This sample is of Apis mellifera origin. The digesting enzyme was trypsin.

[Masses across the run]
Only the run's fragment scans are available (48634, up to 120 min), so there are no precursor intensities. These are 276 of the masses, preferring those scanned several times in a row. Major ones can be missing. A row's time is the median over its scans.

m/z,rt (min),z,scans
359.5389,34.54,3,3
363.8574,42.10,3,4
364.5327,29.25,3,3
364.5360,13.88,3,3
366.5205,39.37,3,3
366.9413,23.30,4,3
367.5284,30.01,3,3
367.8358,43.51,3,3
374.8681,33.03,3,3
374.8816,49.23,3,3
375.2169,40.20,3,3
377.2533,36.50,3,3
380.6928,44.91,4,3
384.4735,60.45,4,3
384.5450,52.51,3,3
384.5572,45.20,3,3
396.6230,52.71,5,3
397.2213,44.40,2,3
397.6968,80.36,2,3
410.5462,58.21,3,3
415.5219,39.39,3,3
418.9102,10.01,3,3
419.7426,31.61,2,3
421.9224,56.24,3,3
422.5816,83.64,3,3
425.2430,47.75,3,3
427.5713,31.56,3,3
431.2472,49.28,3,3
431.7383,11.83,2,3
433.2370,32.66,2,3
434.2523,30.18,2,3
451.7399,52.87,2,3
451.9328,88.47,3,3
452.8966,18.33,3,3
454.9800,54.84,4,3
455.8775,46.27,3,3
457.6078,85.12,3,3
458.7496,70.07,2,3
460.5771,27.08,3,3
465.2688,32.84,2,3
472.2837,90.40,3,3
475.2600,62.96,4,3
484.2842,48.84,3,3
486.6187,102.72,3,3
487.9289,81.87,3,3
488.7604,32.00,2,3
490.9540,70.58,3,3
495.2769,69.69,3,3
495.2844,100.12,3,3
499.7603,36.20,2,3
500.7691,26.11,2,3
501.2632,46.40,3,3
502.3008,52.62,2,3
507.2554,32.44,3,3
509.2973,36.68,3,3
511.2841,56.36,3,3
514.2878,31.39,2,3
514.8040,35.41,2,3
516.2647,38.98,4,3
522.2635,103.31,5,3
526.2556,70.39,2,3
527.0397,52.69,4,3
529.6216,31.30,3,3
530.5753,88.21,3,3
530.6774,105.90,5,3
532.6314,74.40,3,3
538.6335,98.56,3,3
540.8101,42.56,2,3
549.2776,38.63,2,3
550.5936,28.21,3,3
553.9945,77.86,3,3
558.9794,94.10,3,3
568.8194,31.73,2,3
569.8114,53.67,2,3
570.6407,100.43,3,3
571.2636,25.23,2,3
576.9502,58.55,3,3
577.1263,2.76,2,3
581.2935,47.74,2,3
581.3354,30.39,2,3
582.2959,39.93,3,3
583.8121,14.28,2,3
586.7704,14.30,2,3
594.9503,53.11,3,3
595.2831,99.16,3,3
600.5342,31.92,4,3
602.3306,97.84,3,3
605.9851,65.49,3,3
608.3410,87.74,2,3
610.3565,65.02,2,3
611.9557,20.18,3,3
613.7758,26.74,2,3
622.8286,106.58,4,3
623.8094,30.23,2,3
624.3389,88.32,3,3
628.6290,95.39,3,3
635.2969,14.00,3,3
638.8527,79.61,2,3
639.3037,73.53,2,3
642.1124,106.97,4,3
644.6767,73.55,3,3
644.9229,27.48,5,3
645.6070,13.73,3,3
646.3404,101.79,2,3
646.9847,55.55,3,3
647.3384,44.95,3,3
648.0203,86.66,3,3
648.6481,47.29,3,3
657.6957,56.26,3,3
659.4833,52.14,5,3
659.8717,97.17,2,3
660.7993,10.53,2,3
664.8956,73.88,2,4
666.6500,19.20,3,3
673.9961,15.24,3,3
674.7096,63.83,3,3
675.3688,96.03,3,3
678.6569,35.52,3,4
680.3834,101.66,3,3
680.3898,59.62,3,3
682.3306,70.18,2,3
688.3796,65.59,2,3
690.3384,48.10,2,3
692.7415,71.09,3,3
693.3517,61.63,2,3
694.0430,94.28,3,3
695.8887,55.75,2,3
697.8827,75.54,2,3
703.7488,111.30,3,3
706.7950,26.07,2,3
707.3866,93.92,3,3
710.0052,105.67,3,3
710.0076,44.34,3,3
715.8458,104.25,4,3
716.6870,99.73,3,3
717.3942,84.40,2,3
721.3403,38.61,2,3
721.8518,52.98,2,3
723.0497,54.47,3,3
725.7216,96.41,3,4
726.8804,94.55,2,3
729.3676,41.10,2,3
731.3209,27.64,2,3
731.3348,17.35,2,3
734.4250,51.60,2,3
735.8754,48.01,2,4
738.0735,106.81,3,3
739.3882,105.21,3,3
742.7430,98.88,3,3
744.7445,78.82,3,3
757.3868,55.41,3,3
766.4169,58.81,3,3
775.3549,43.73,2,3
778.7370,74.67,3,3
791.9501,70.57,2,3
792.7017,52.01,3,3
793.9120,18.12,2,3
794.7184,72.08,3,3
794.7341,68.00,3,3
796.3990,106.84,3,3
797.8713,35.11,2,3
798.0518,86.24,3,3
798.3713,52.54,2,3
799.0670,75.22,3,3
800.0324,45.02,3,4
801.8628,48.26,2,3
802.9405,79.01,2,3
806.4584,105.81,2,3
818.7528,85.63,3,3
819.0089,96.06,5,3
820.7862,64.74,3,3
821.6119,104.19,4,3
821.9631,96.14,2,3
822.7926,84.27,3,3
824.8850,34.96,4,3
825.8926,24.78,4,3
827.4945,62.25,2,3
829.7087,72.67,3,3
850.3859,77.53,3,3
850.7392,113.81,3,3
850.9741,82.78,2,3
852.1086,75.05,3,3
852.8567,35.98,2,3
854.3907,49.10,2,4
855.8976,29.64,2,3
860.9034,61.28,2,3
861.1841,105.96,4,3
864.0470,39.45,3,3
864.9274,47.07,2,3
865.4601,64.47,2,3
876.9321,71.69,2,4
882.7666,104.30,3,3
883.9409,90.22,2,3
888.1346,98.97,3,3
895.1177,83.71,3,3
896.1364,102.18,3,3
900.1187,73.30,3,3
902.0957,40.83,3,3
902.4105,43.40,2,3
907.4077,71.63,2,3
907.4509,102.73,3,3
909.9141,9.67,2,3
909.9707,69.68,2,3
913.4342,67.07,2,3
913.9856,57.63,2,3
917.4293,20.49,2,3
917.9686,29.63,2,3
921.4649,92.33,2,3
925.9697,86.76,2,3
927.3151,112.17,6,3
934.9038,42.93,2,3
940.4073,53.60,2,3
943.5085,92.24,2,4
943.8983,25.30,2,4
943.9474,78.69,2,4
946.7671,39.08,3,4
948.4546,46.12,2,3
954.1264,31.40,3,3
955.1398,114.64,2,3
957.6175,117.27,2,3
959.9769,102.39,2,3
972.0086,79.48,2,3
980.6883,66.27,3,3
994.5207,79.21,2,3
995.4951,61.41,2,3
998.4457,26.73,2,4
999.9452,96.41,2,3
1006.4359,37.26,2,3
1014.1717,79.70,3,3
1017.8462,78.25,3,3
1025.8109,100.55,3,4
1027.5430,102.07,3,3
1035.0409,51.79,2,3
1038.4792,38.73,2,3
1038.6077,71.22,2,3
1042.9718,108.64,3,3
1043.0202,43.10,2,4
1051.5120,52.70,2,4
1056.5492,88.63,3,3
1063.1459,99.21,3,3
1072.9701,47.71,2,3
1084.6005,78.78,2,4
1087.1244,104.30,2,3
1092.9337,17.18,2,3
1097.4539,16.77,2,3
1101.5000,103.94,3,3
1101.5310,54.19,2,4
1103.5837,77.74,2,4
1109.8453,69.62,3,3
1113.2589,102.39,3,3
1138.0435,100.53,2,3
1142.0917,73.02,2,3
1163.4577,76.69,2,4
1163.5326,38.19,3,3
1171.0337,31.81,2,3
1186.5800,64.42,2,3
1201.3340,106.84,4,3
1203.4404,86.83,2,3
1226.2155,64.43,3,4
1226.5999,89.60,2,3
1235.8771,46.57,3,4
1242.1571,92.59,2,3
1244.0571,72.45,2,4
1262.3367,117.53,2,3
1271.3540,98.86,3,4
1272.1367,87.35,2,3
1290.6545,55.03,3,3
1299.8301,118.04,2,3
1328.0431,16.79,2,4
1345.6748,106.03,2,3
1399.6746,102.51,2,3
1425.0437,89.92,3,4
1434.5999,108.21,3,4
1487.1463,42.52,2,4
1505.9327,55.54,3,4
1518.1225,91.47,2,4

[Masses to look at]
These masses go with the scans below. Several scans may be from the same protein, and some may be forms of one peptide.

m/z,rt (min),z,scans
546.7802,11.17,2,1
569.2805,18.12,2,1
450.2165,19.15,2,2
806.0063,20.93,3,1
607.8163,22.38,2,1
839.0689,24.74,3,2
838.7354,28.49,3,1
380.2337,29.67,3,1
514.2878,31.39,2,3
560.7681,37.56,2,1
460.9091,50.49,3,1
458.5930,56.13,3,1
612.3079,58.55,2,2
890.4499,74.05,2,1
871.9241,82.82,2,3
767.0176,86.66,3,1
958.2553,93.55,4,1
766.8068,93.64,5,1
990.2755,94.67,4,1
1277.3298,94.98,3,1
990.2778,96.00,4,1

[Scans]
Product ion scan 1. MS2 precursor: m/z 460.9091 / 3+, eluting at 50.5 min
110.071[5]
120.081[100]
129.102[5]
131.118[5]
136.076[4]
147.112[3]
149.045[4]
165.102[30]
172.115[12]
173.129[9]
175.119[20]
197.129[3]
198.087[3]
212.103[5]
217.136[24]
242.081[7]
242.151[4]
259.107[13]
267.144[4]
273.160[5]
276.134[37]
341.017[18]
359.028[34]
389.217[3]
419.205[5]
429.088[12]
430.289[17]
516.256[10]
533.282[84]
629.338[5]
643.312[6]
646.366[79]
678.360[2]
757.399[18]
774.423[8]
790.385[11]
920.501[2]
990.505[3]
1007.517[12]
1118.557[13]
Peak labels: 175.119 (y1), 430.289 (y3), 273.160 (y4^2+), 920.501 (y7), 1007.517 (y8), 643.312 (y5-NH3), 790.385 (y6-NH3), 990.505 (y8-NH3), 1118.557 (y9-NH3), 217.136 (a2), 120.081 (imm F)
Proposed peptide: MLQSIFDDVRR as its M+1 isotope
Estimated confidence: 0.99
Protein: Signal peptidase complex catalytic subunit SEC11 (409397, A0A7M7R3M1)

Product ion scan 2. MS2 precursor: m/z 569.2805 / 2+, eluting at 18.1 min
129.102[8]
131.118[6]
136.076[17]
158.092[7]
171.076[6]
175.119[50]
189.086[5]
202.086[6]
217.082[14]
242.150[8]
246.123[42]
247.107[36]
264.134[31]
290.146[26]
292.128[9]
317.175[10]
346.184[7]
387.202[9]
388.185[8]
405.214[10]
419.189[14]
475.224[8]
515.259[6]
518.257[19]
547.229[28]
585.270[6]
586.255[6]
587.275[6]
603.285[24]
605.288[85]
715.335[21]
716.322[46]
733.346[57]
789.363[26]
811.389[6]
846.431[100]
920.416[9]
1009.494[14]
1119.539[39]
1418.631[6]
Peak labels: 175.119 (y1), 290.146 (y2), 419.189 (y3), 518.257 (y4), 605.288 (y5), 733.346 (y6), 846.431 (y7), 1009.494 (y8), 292.128 (b2), 405.214 (b3), 158.092 (y1-NH3), 587.275 (y5-H2O), 715.335 (y6-H2O), 716.322 (y6-NH3), 387.202 (b3-H2O), 388.185 (b3-NH3), 515.259 (b4-H2O), 264.134 (a2), 242.150 (internal-LQ), 136.076 (imm Y)
Proposed peptide: QYLQSVEDR
Estimated confidence: 0.99
Protein: Succinate dehydrogenase [ubiquinone] iron-sulfur subunit, mitochondrial (LOC551169, A0A7M7KYX3)
Probably co-isolated: TDMWQEGNR [z=2] - 217.082 (b2), 346.184 (y3), 475.224 (y4), 603.285 (y5), 789.363 (y6)

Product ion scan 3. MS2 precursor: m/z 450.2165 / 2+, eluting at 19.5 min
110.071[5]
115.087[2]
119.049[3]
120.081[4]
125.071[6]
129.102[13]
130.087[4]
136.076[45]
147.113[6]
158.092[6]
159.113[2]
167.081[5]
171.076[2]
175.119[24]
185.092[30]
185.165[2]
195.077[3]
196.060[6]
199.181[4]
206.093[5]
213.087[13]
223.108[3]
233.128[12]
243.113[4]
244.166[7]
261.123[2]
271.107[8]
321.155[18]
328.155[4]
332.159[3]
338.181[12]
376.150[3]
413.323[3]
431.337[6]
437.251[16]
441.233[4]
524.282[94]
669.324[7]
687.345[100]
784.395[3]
Peak labels: 175.119 (y1), 338.181 (y2), 437.251 (y3), 524.282 (y4), 687.345 (y5), 784.395 (y6), 213.087 (b2), 376.150 (b3), 158.092 (y1-NH3), 321.155 (y2-NH3), 195.077 (b2-H2O), 185.092 (a2), 233.128 (internal-PY-CO), 261.123 (internal-PY), 136.076 (imm Y)
Proposed peptide: DPYSVYR
Estimated confidence: 0.99
Protein: Succinate dehydrogenase [ubiquinone] iron-sulfur subunit, mitochondrial (LOC551169, A0A7M7KYX3)

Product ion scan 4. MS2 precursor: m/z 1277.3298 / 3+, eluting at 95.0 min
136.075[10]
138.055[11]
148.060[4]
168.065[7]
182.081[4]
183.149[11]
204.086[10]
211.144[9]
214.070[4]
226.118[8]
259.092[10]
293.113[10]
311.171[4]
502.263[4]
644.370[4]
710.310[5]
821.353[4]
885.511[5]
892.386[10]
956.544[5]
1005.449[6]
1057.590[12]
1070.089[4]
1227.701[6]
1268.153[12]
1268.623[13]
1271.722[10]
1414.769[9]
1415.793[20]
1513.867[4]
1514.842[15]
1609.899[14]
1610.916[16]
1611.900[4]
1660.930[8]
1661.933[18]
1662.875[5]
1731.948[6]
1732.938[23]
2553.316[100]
Peak labels: 644.370 (y5), 885.511 (y7), 956.544 (y8), 1057.590 (y9), 1271.722 (y11), 1609.899 (y14), 1005.449 (b10), 136.075 (imm Y), 1610.916 (y14 M+1)
Proposed peptide: TASSQLSQSDIPVNAGYPIYQPQLTLTALQIQQQK
Estimated confidence: 0.60
Protein: MICOS complex subunit MIC25 isoform X1 (551742, A0A7M7SRM2), if the peptide is right

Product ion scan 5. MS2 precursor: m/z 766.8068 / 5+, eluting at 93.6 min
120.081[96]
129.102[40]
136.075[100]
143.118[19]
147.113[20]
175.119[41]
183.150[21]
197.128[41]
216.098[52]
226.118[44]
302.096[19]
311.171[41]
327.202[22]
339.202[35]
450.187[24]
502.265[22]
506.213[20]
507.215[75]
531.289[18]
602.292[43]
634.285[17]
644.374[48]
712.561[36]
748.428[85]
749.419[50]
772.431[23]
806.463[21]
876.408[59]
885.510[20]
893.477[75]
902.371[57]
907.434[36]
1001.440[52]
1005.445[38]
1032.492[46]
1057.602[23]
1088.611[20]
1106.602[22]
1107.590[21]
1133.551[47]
Peak labels: 147.113 (y1), 531.289 (y4), 644.374 (y5), 772.431 (y6), 885.510 (y7), 1057.602 (y9), 1005.445 (b10), 129.102 (y1-H2O), 748.428 (y13-NH3^2+), 311.171 (internal-PVN), 339.202 (internal-PQL), 502.265 (internal-PIYQ), 602.292 (internal-PVNAGY), 136.075 (imm Y)
Proposed peptide: TASSQLSQSDIPVNAGYPIYQPQLTLTALQIQQQK
Estimated confidence: 0.60
Protein: MICOS complex subunit MIC25 isoform X1 (551742, A0A7M7SRM2), if the peptide is right

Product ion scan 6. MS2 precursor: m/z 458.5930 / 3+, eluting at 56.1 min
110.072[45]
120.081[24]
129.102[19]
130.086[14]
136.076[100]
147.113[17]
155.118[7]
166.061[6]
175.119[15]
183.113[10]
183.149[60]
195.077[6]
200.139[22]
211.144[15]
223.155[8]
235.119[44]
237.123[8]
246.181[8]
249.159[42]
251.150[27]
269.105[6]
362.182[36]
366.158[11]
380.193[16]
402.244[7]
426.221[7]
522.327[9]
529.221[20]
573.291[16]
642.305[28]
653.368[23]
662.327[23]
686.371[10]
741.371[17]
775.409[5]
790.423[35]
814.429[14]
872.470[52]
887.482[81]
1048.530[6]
Peak labels: 147.113 (y1), 246.181 (y2), 522.327 (y4), 653.368 (y5), 790.423 (y6), 887.482 (y7), 129.102 (y1-H2O), 130.086 (y1-NH3), 249.159 (a2), 183.149 (internal-PL-CO), 211.144 (internal-PL), 235.119 (internal-PH), 269.105 (internal-HM), 366.158 (internal-PHM), 529.221 (internal-PHMY), 642.305 (internal-PHMYI), 741.371 (internal-PHMYIV), 110.072 (imm H), 136.076 (imm Y)
Proposed peptide: IYPLPHMYIVK
Estimated confidence: 0.98
Protein: Succinate dehydrogenase [ubiquinone] iron-sulfur subunit, mitochondrial (LOC551169, A0A7M7KYX3)
Probably co-isolated: HLEINPDHPIMENLR [z=4] - 175.119 (y1), 251.150 (b2), 380.193 (b3), 402.244 (y3), 662.327 (y5), 775.409 (y6), 872.470 (y7)

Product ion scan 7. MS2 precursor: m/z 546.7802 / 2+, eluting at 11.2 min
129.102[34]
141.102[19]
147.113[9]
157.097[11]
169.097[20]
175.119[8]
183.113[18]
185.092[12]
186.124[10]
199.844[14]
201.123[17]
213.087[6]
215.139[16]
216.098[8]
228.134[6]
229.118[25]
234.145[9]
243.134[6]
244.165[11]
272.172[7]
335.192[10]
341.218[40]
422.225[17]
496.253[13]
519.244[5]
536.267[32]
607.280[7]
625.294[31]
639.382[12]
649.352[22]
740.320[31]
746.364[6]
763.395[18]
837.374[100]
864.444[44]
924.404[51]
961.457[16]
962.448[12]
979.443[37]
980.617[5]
Peak labels: 147.113 (y1), 234.145 (y2), 335.192 (y3), 422.225 (y4), 536.267 (y5), 649.352 (y6), 763.395 (y7), 864.444 (y8), 229.118 (b2), 129.102 (y1-H2O), 519.244 (y5-NH3), 746.364 (y7-NH3), 961.457 (y9-H2O), 962.448 (y9-NH3), 201.123 (a2)
Proposed peptide: IDTNLNSTSK
Estimated confidence: 0.99
Protein: Succinate dehydrogenase [ubiquinone] iron-sulfur subunit, mitochondrial (LOC551169, A0A7M7KYX3)
Probably co-isolated: APSPDETYGR [z=2] - 169.097 (b2), 175.119 (y1), 496.253 (y4), 625.294 (y5), 740.320 (y6), 837.374 (y7), 924.404 (y8)

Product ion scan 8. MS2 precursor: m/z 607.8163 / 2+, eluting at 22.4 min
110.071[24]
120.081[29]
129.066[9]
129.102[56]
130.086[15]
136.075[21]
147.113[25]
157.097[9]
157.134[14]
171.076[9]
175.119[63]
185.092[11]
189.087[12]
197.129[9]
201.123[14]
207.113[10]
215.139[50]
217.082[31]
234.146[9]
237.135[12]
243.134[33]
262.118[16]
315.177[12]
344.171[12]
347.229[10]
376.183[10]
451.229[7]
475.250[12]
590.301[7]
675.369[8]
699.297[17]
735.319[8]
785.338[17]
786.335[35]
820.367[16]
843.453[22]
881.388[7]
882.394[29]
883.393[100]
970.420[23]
Peak labels: 147.113 (y1), 376.183 (y3), 475.250 (y4), 675.369 (y6), 843.453 (y8), 243.134 (b2), 129.102 (y1-H2O), 130.086 (y1-NH3), 215.139 (a2)
Proposed peptide: IEEPASLVNDK
Estimated confidence: 0.99
Protein: High-affinity choline transporter 1 isoform X1 (LOC409043, A0A7M7L219)

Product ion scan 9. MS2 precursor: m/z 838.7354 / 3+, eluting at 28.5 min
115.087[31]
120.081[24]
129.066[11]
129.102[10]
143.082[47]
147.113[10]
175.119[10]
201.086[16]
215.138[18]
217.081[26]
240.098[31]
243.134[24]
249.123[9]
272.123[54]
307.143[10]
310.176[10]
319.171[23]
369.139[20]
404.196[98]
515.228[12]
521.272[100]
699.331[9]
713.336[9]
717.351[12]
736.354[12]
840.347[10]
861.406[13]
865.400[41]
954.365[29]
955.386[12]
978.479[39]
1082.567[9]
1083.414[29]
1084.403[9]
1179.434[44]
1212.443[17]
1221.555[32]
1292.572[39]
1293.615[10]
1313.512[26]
Peak labels: 147.113 (y1), 307.143 (y2), 404.196 (y3), 861.406 (y7), 143.082 (b2), 272.123 (b3), 129.102 (y1-H2O), 515.228 (y4-NH3), 115.087 (a2)
Proposed peptide: AAEQLNANDKDGINAQDTIQPC(cam)K
Estimated confidence: 0.90
Protein: MICOS complex subunit MIC25 isoform X1 (551742, A0A7M7SRM2)

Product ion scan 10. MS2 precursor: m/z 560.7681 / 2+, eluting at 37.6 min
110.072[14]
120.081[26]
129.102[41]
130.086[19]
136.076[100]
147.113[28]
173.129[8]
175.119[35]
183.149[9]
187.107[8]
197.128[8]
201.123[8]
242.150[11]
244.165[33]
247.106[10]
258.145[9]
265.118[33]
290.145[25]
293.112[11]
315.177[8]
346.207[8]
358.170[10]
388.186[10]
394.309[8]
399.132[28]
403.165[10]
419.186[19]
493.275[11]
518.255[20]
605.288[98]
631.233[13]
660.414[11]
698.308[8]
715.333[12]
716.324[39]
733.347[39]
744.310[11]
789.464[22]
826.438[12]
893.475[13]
Compared with scan 2, the neutral mass is about 17.02 Da lighter. Shared peaks include that scan's y1, y2, y3, y4, y5 and y6. Moved by the same mass: scan 2's b3 to 388.186.
Peak labels: 175.119 (y1), 290.145 (y2), 419.186 (y3), 518.255 (y4), 605.288 (y5), 733.347 (y6), 388.186 (b3), 715.333 (y6-H2O), 716.324 (y6-NH3), 358.170 (y6-H2O^2+), 247.106 (a2), 187.107 (internal-SV), 242.150 (internal-LQ), 136.076 (imm Y)
Proposed peptide: (pyro)-QYLQSVEDR
Estimated confidence: 0.99
Protein: Succinate dehydrogenase [ubiquinone] iron-sulfur subunit, mitochondrial (LOC551169, A0A7M7KYX3)

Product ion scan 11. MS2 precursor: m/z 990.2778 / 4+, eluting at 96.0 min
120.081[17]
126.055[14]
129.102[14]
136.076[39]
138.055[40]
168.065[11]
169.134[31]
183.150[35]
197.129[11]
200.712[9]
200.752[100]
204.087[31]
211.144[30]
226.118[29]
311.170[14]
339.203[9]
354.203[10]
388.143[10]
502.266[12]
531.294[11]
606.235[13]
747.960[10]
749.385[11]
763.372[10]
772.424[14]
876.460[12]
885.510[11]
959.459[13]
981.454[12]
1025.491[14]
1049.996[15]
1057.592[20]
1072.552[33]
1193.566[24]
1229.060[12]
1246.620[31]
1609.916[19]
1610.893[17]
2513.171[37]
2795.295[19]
Peak labels: 772.424 (y6), 885.510 (y7), 1057.592 (y9), 1609.916 (y14), 1246.620 (b12), 129.102 (y1-H2O), 136.076 (imm Y)
Proposed peptide: KTASSQLSQSDIPVNAGYPIYQPQLTLTALQIQQQK
Estimated confidence: 0.60
Protein: MICOS complex subunit MIC25 isoform X1 (551742, A0A7M7SRM2), if the peptide is right

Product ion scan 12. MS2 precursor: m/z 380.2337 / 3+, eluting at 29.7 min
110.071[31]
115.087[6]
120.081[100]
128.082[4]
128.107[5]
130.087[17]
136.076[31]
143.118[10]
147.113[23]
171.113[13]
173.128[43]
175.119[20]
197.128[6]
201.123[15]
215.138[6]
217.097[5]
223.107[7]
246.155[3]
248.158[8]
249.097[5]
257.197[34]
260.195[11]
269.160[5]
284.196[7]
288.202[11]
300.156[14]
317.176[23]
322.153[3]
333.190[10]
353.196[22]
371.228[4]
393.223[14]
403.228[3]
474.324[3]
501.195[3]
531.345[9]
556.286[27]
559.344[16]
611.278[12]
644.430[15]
Peak labels: 147.113 (y1), 248.158 (y2), 474.324 (y4), 284.196 (b3), 371.228 (b4), 130.087 (y1-NH3), 120.081 (imm F)
Proposed peptide: VLASFFIITK
Estimated confidence: 0.98
Protein: Protein lines (552365, A0A7M7GAV2)

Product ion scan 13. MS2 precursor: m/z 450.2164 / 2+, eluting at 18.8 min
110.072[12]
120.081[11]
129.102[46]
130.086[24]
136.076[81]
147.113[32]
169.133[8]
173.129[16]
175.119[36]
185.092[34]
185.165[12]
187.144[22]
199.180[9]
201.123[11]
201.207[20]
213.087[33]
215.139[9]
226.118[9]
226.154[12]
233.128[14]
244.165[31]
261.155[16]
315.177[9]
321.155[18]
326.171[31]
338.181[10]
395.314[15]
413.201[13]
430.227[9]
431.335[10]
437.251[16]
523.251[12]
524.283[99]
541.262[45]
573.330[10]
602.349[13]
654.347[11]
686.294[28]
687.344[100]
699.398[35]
Same precursor as scan 3. The peaks in common include that scan's b2, y1, y2, y3, y4 and y5.
Peak labels: 175.119 (y1), 338.181 (y2), 437.251 (y3), 524.283 (y4), 687.344 (y5), 213.087 (b2), 321.155 (y2-NH3), 185.092 (a2), 136.076 (imm Y)
Proposed peptide: DPYSVYR
Estimated confidence: 0.99
Protein: Succinate dehydrogenase [ubiquinone] iron-sulfur subunit, mitochondrial (LOC551169, A0A7M7KYX3)

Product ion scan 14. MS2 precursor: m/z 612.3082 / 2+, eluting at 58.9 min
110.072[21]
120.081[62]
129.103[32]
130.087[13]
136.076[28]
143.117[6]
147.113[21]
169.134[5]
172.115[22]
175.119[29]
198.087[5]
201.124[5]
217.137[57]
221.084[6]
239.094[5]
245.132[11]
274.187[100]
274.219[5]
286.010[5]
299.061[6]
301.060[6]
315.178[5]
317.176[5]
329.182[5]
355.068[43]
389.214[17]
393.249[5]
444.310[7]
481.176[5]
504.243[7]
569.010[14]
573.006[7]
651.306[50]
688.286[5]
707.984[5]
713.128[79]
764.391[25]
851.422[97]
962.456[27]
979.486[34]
Peak labels: 175.119 (y1), 274.187 (y2), 389.214 (y3), 504.243 (y4), 651.306 (y5), 764.391 (y6), 851.422 (y7), 979.486 (y8), 245.132 (b2), 962.456 (y8-NH3), 217.137 (a2), 201.124 (internal-SI), 329.182 (internal-LQS), 120.081 (imm F)
Proposed peptide: MLQSIFDDVR
Estimated confidence: 0.99
Protein: Signal peptidase complex catalytic subunit SEC11 (409397, A0A7M7R3M1)

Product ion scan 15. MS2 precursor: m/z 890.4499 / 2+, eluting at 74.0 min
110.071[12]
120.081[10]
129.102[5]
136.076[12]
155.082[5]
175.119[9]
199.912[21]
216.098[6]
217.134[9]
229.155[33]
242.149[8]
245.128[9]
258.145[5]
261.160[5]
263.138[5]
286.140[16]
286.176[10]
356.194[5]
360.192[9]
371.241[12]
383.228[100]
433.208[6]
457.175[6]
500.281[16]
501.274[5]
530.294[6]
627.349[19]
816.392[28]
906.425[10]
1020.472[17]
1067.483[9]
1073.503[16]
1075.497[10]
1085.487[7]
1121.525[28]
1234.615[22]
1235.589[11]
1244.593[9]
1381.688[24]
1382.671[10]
Peak labels: 175.119 (y1), 371.241 (y3), 500.281 (y4), 906.425 (y7), 1020.472 (y8), 1121.525 (y9), 1234.615 (y10), 1381.688 (y11), 286.140 (b3), 258.145 (a3), 120.081 (imm F), 136.076 (imm Y)
Proposed peptide: GDLLFLTNYQDEPVR
Estimated confidence: 0.99
Protein: Signal peptidase complex catalytic subunit SEC11 (409397, A0A7M7R3M1)

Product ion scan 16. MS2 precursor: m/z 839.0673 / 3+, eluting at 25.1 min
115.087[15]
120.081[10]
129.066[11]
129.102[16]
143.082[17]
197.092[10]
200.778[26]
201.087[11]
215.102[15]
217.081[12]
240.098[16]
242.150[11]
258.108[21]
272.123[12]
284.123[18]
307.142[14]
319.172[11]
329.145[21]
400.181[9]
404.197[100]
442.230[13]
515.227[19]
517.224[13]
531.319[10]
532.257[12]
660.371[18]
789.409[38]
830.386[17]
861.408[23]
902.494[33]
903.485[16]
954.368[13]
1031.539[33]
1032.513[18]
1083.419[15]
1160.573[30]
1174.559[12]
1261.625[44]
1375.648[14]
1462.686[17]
Peak labels: 307.142 (y2), 404.197 (y3), 532.257 (y4), 861.408 (y7), 1174.559 (y10), 143.082 (b2), 272.123 (b3), 400.181 (b4), 129.102 (y1-H2O), 515.227 (y4-NH3), 115.087 (a2), 329.145 (internal-AEQ), 442.230 (internal-AEQL)
Proposed peptide: AAEQLNANDKDGINAQDTIQPC(cam)K as its M+1 isotope
Estimated confidence: 0.80
Protein: MICOS complex subunit MIC25 isoform X1 (551742, A0A7M7SRM2), if the peptide is right

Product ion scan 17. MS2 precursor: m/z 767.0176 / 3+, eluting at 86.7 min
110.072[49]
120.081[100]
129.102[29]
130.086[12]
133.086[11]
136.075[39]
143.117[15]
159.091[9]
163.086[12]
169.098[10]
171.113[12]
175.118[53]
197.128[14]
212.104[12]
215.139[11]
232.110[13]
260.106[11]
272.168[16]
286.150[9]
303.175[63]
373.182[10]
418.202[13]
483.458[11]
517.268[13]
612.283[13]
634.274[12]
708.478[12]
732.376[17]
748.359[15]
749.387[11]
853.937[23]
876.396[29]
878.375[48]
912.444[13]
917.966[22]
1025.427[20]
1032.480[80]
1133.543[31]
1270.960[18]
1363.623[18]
Peak labels: 175.118 (y1), 303.175 (y2), 418.202 (y3), 517.268 (y4), 878.375 (y7), 1025.427 (y8), 286.150 (y2-NH3), 612.283 (b5-H2O), 215.139 (a2), 120.081 (imm F)
Proposed peptide: EILNC(cam)SSLVEEFSNC(cam)VDQR
Estimated confidence: 0.90
Protein: MICOS complex subunit MIC25 isoform X1 (551742, A0A7M7SRM2)

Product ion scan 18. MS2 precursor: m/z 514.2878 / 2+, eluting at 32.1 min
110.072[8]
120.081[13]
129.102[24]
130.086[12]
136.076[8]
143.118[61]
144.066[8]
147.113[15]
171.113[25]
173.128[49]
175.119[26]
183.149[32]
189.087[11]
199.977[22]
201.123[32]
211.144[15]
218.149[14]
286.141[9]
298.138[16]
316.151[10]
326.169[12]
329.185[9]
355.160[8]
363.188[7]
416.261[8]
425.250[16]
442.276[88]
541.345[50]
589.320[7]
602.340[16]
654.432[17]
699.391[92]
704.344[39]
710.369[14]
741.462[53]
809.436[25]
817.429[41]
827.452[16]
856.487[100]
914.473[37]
Peak labels: 147.113 (y1), 218.149 (y2), 589.320 (y5), 704.344 (y6), 817.429 (y7), 914.473 (y8), 211.144 (b2), 129.102 (y1-H2O), 130.086 (y1-NH3), 201.123 (y2-NH3), 329.185 (y3-H2O), 183.149 (a2), 326.169 (internal-PLD)
Proposed peptide: LPLDLEEAK
Estimated confidence: 0.99
Protein: Transmembrane protein 41B isoform X1 (409411, A0A7M7LLR8)
Probably co-isolated: AVDSLVPIGR [z=2] - 171.113 (b2), 175.119 (y1), 286.141 (b3), 442.276 (y4), 541.345 (y5), 654.432 (y6), 741.462 (y7), 856.487 (y8)

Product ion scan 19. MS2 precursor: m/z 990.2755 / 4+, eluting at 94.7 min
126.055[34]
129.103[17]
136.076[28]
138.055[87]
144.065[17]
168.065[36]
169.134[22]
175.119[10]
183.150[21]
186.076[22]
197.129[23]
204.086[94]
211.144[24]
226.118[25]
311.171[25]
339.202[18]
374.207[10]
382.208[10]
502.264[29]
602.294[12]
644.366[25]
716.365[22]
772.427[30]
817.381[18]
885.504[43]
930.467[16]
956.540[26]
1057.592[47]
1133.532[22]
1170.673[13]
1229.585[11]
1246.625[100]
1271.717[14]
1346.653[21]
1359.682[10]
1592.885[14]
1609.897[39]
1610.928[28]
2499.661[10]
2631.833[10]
Peak labels: 644.366 (y5), 772.427 (y6), 885.504 (y7), 956.540 (y8), 1057.592 (y9), 1170.673 (y10), 1271.717 (y11), 1609.897 (y14), 1133.532 (b11), 1246.625 (b12), 129.103 (y1-H2O), 1592.885 (y14-NH3), 1229.585 (b12-NH3), 339.202 (internal-PQL), 382.208 (internal-PVNA), 502.264 (internal-PIYQ), 136.076 (imm Y)
Proposed peptide: KTASSQLSQSDIPVNAGYPIYQPQLTLTALQIQQQK
Estimated confidence: 0.90
Protein: MICOS complex subunit MIC25 isoform X1 (551742, A0A7M7SRM2)

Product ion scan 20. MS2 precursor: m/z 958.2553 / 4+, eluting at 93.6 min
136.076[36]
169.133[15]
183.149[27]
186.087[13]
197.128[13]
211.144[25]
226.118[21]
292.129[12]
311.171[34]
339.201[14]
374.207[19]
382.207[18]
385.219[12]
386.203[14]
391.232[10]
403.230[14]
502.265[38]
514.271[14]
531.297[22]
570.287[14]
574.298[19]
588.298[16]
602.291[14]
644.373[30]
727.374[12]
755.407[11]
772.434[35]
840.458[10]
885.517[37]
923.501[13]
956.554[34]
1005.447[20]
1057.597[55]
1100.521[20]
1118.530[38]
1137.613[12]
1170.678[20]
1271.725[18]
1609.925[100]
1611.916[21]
Compared with scan 19, this peptide measures about 128.08 Da lighter. Shared peaks include that scan's y5, y6, y7, y8, y9, y10, y11 and y14. Moved by the same mass: scan 19's b11 to 1005.447 (b10 here), b12 to 1118.530 (b11 here).
Peak labels: 403.230 (y3), 644.373 (y5), 772.434 (y6), 885.517 (y7), 956.554 (y8), 1057.597 (y9), 1170.678 (y10), 1271.725 (y11), 1609.925 (y14), 1137.613 (y19^2+), 588.298 (b6), 1005.447 (b10), 1118.530 (b11), 385.219 (y3-H2O), 386.203 (y3-NH3), 755.407 (y6-NH3), 570.287 (b6-H2O), 1100.521 (b11-H2O), 169.133 (internal-PV-CO), 183.149 (internal-IP-CO), 186.087 (internal-NA), 197.128 (internal-PV), 211.144 (internal-IP), 226.118 (internal-QP), 292.129 (internal-YQ), 311.171 (internal-PVN), 339.201 (internal-PQL), 374.207 (internal-YPI), 382.207 (internal-PVNA), 502.265 (internal-PIYQ), 602.291 (internal-PVNAGY), 727.374 (internal-PIYQPQ), 136.076 (imm Y)
Proposed peptide: TASSQLSQSDIPVNAGYPIYQPQLTLTALQIQQQK
Estimated confidence: 0.90
Protein: MICOS complex subunit MIC25 isoform X1 (551742, A0A7M7SRM2)

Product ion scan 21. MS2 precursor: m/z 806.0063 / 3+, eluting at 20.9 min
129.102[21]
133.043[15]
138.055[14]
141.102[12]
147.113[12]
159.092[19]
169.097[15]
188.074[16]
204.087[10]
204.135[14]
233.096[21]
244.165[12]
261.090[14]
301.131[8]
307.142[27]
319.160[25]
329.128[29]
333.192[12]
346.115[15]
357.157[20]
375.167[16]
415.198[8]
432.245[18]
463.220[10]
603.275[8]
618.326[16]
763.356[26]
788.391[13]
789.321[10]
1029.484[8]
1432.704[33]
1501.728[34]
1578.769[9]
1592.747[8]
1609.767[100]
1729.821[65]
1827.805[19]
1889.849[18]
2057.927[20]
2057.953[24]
Peak labels: nothing assigned
Proposed peptide: none found

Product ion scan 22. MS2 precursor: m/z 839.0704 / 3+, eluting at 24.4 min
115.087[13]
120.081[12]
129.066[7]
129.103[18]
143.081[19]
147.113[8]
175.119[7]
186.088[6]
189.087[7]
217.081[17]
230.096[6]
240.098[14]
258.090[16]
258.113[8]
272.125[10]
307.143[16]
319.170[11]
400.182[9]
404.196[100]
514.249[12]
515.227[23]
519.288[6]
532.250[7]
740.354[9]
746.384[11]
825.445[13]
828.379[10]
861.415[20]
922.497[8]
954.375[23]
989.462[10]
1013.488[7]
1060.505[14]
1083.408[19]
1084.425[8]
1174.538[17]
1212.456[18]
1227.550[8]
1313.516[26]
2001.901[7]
Peak labels: 147.113 (y1), 307.143 (y2), 404.196 (y3), 532.250 (y4), 746.384 (y6), 861.415 (y7), 989.462 (y8), 1060.505 (y9), 1174.538 (y10), 2001.901 (y18), 143.081 (b2), 272.125 (b3), 400.182 (b4), 1227.550 (b12), 129.103 (y1-H2O), 515.227 (y4-NH3), 258.113 (y4-NH3^2+), 115.087 (a2), 186.088 (internal-NA), 189.087 (internal-DT-CO), 217.081 (internal-DT), 230.096 (internal-PC(cam)-CO), 258.090 (internal-PC(cam))
Proposed peptide: AAEQLNANDKDGINAQDTIQPC(cam)K as its M+1 isotope
Estimated confidence: 0.99
Protein: MICOS complex subunit MIC25 isoform X1 (551742, A0A7M7SRM2)

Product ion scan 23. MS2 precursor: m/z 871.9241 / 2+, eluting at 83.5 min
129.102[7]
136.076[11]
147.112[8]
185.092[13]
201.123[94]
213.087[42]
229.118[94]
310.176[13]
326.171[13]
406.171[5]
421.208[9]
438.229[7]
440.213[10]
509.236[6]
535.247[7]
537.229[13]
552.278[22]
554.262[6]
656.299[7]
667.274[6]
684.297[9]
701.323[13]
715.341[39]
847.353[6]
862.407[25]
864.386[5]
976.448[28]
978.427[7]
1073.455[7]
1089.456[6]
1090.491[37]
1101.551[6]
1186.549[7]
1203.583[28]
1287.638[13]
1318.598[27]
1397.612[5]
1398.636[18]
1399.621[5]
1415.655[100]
Peak labels: 147.112 (y1), 310.176 (y2), 438.229 (y3), 552.278 (y4), 715.341 (y5), 862.407 (y6), 976.448 (y7), 1090.491 (y8), 1203.583 (y9), 1318.598 (y10), 1415.655 (y11), 229.118 (b2), 129.102 (y1-H2O), 421.208 (y3-NH3), 535.247 (y4-NH3), 1073.455 (y8-NH3), 1186.549 (y9-NH3), 1398.636 (y11-NH3), 201.123 (a2), 185.092 (internal-PD-CO), 213.087 (internal-PD), 326.171 (internal-PDL), 406.171 (internal-YNQ), 440.213 (internal-PDLN), 701.323 (internal-PDLNNF), 136.076 (imm Y)
Proposed peptide: DLVPDLNNFYNQYK
Estimated confidence: 0.99
Protein: Succinate dehydrogenase [ubiquinone] iron-sulfur subunit, mitochondrial (LOC551169, A0A7M7KYX3)

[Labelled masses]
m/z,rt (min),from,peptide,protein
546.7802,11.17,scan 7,IDTNLNSTSK,"Succinate dehydrogenase [ubiquinone] iron-sulfur subunit, mitochondrial (A0A7M7KYX3)"
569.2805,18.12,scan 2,QYLQSVEDR,"Succinate dehydrogenase [ubiquinone] iron-sulfur subunit, mitochondrial (A0A7M7KYX3)"
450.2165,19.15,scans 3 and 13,DPYSVYR,"Succinate dehydrogenase [ubiquinone] iron-sulfur subunit, mitochondrial (A0A7M7KYX3)"
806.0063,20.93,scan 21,unknown,-
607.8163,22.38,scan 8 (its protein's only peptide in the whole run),IEEPASLVNDK,High-affinity choline transporter 1 isoform X1 (A0A7M7L219) (rests on one peptide)
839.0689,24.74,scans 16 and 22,AAEQLNANDKDGINAQDTIQPC(cam)K as its M+1 isotope,MICOS complex subunit MIC25 isoform X1 (A0A7M7SRM2)
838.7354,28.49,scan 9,AAEQLNANDKDGINAQDTIQPC(cam)K,MICOS complex subunit MIC25 isoform X1 (A0A7M7SRM2)
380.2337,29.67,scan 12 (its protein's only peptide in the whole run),VLASFFIITK,Protein lines (A0A7M7GAV2) (rests on one peptide)
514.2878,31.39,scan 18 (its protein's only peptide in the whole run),LPLDLEEAK,Transmembrane protein 41B isoform X1 (A0A7M7LLR8) (rests on one peptide)
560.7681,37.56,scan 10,(pyro)-QYLQSVEDR,"Succinate dehydrogenase [ubiquinone] iron-sulfur subunit, mitochondrial (A0A7M7KYX3)"
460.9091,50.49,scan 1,MLQSIFDDVRR as its M+1 isotope,Signal peptidase complex catalytic subunit SEC11 (A0A7M7R3M1)
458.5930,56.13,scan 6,IYPLPHMYIVK,"Succinate dehydrogenase [ubiquinone] iron-sulfur subunit, mitochondrial (A0A7M7KYX3)"
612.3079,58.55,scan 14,MLQSIFDDVR,Signal peptidase complex catalytic subunit SEC11 (A0A7M7R3M1)
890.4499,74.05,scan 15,GDLLFLTNYQDEPVR,Signal peptidase complex catalytic subunit SEC11 (A0A7M7R3M1)
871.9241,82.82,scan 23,DLVPDLNNFYNQYK,"Succinate dehydrogenase [ubiquinone] iron-sulfur subunit, mitochondrial (A0A7M7KYX3)"
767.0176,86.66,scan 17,EILNC(cam)SSLVEEFSNC(cam)VDQR,MICOS complex subunit MIC25 isoform X1 (A0A7M7SRM2)
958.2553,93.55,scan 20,TASSQLSQSDIPVNAGYPIYQPQLTLTALQIQQQK,MICOS complex subunit MIC25 isoform X1 (A0A7M7SRM2)
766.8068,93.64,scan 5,TASSQLSQSDIPVNAGYPIYQPQLTLTALQIQQQK (uncertain),"MICOS complex subunit MIC25 isoform X1 (A0A7M7SRM2), if the peptide is right"
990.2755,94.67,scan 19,KTASSQLSQSDIPVNAGYPIYQPQLTLTALQIQQQK,MICOS complex subunit MIC25 isoform X1 (A0A7M7SRM2)
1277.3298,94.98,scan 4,TASSQLSQSDIPVNAGYPIYQPQLTLTALQIQQQK (uncertain),"MICOS complex subunit MIC25 isoform X1 (A0A7M7SRM2), if the peptide is right"
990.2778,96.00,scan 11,KTASSQLSQSDIPVNAGYPIYQPQLTLTALQIQQQK (uncertain),"MICOS complex subunit MIC25 isoform X1 (A0A7M7SRM2), if the peptide is right"

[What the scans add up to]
- Scans 1, 14 and 15: 3 peptides of Signal peptidase complex catalytic subunit SEC11 (409397, A0A7M7R3M1). These scans cover residues 1-11 and 63-77 of its 180 residues.
- Scans 2, 3, 6, 7, 10, 13 and 23: 5 peptides of Succinate dehydrogenase [ubiquinone] iron-sulfur subunit, mitochondrial (LOC551169, A0A7M7KYX3). These scans cover residues 110-144, 162-170 and 229-235 of its 278 residues.
- Scans 9, 17, 19, 20 and 22: 4 peptides of MICOS complex subunit MIC25 isoform X1 (551742, A0A7M7SRM2). These scans cover residues 55-90, 126-148 and 164-182 of its 190 residues. Scans 4, 5, 11 and 16 may belong here too.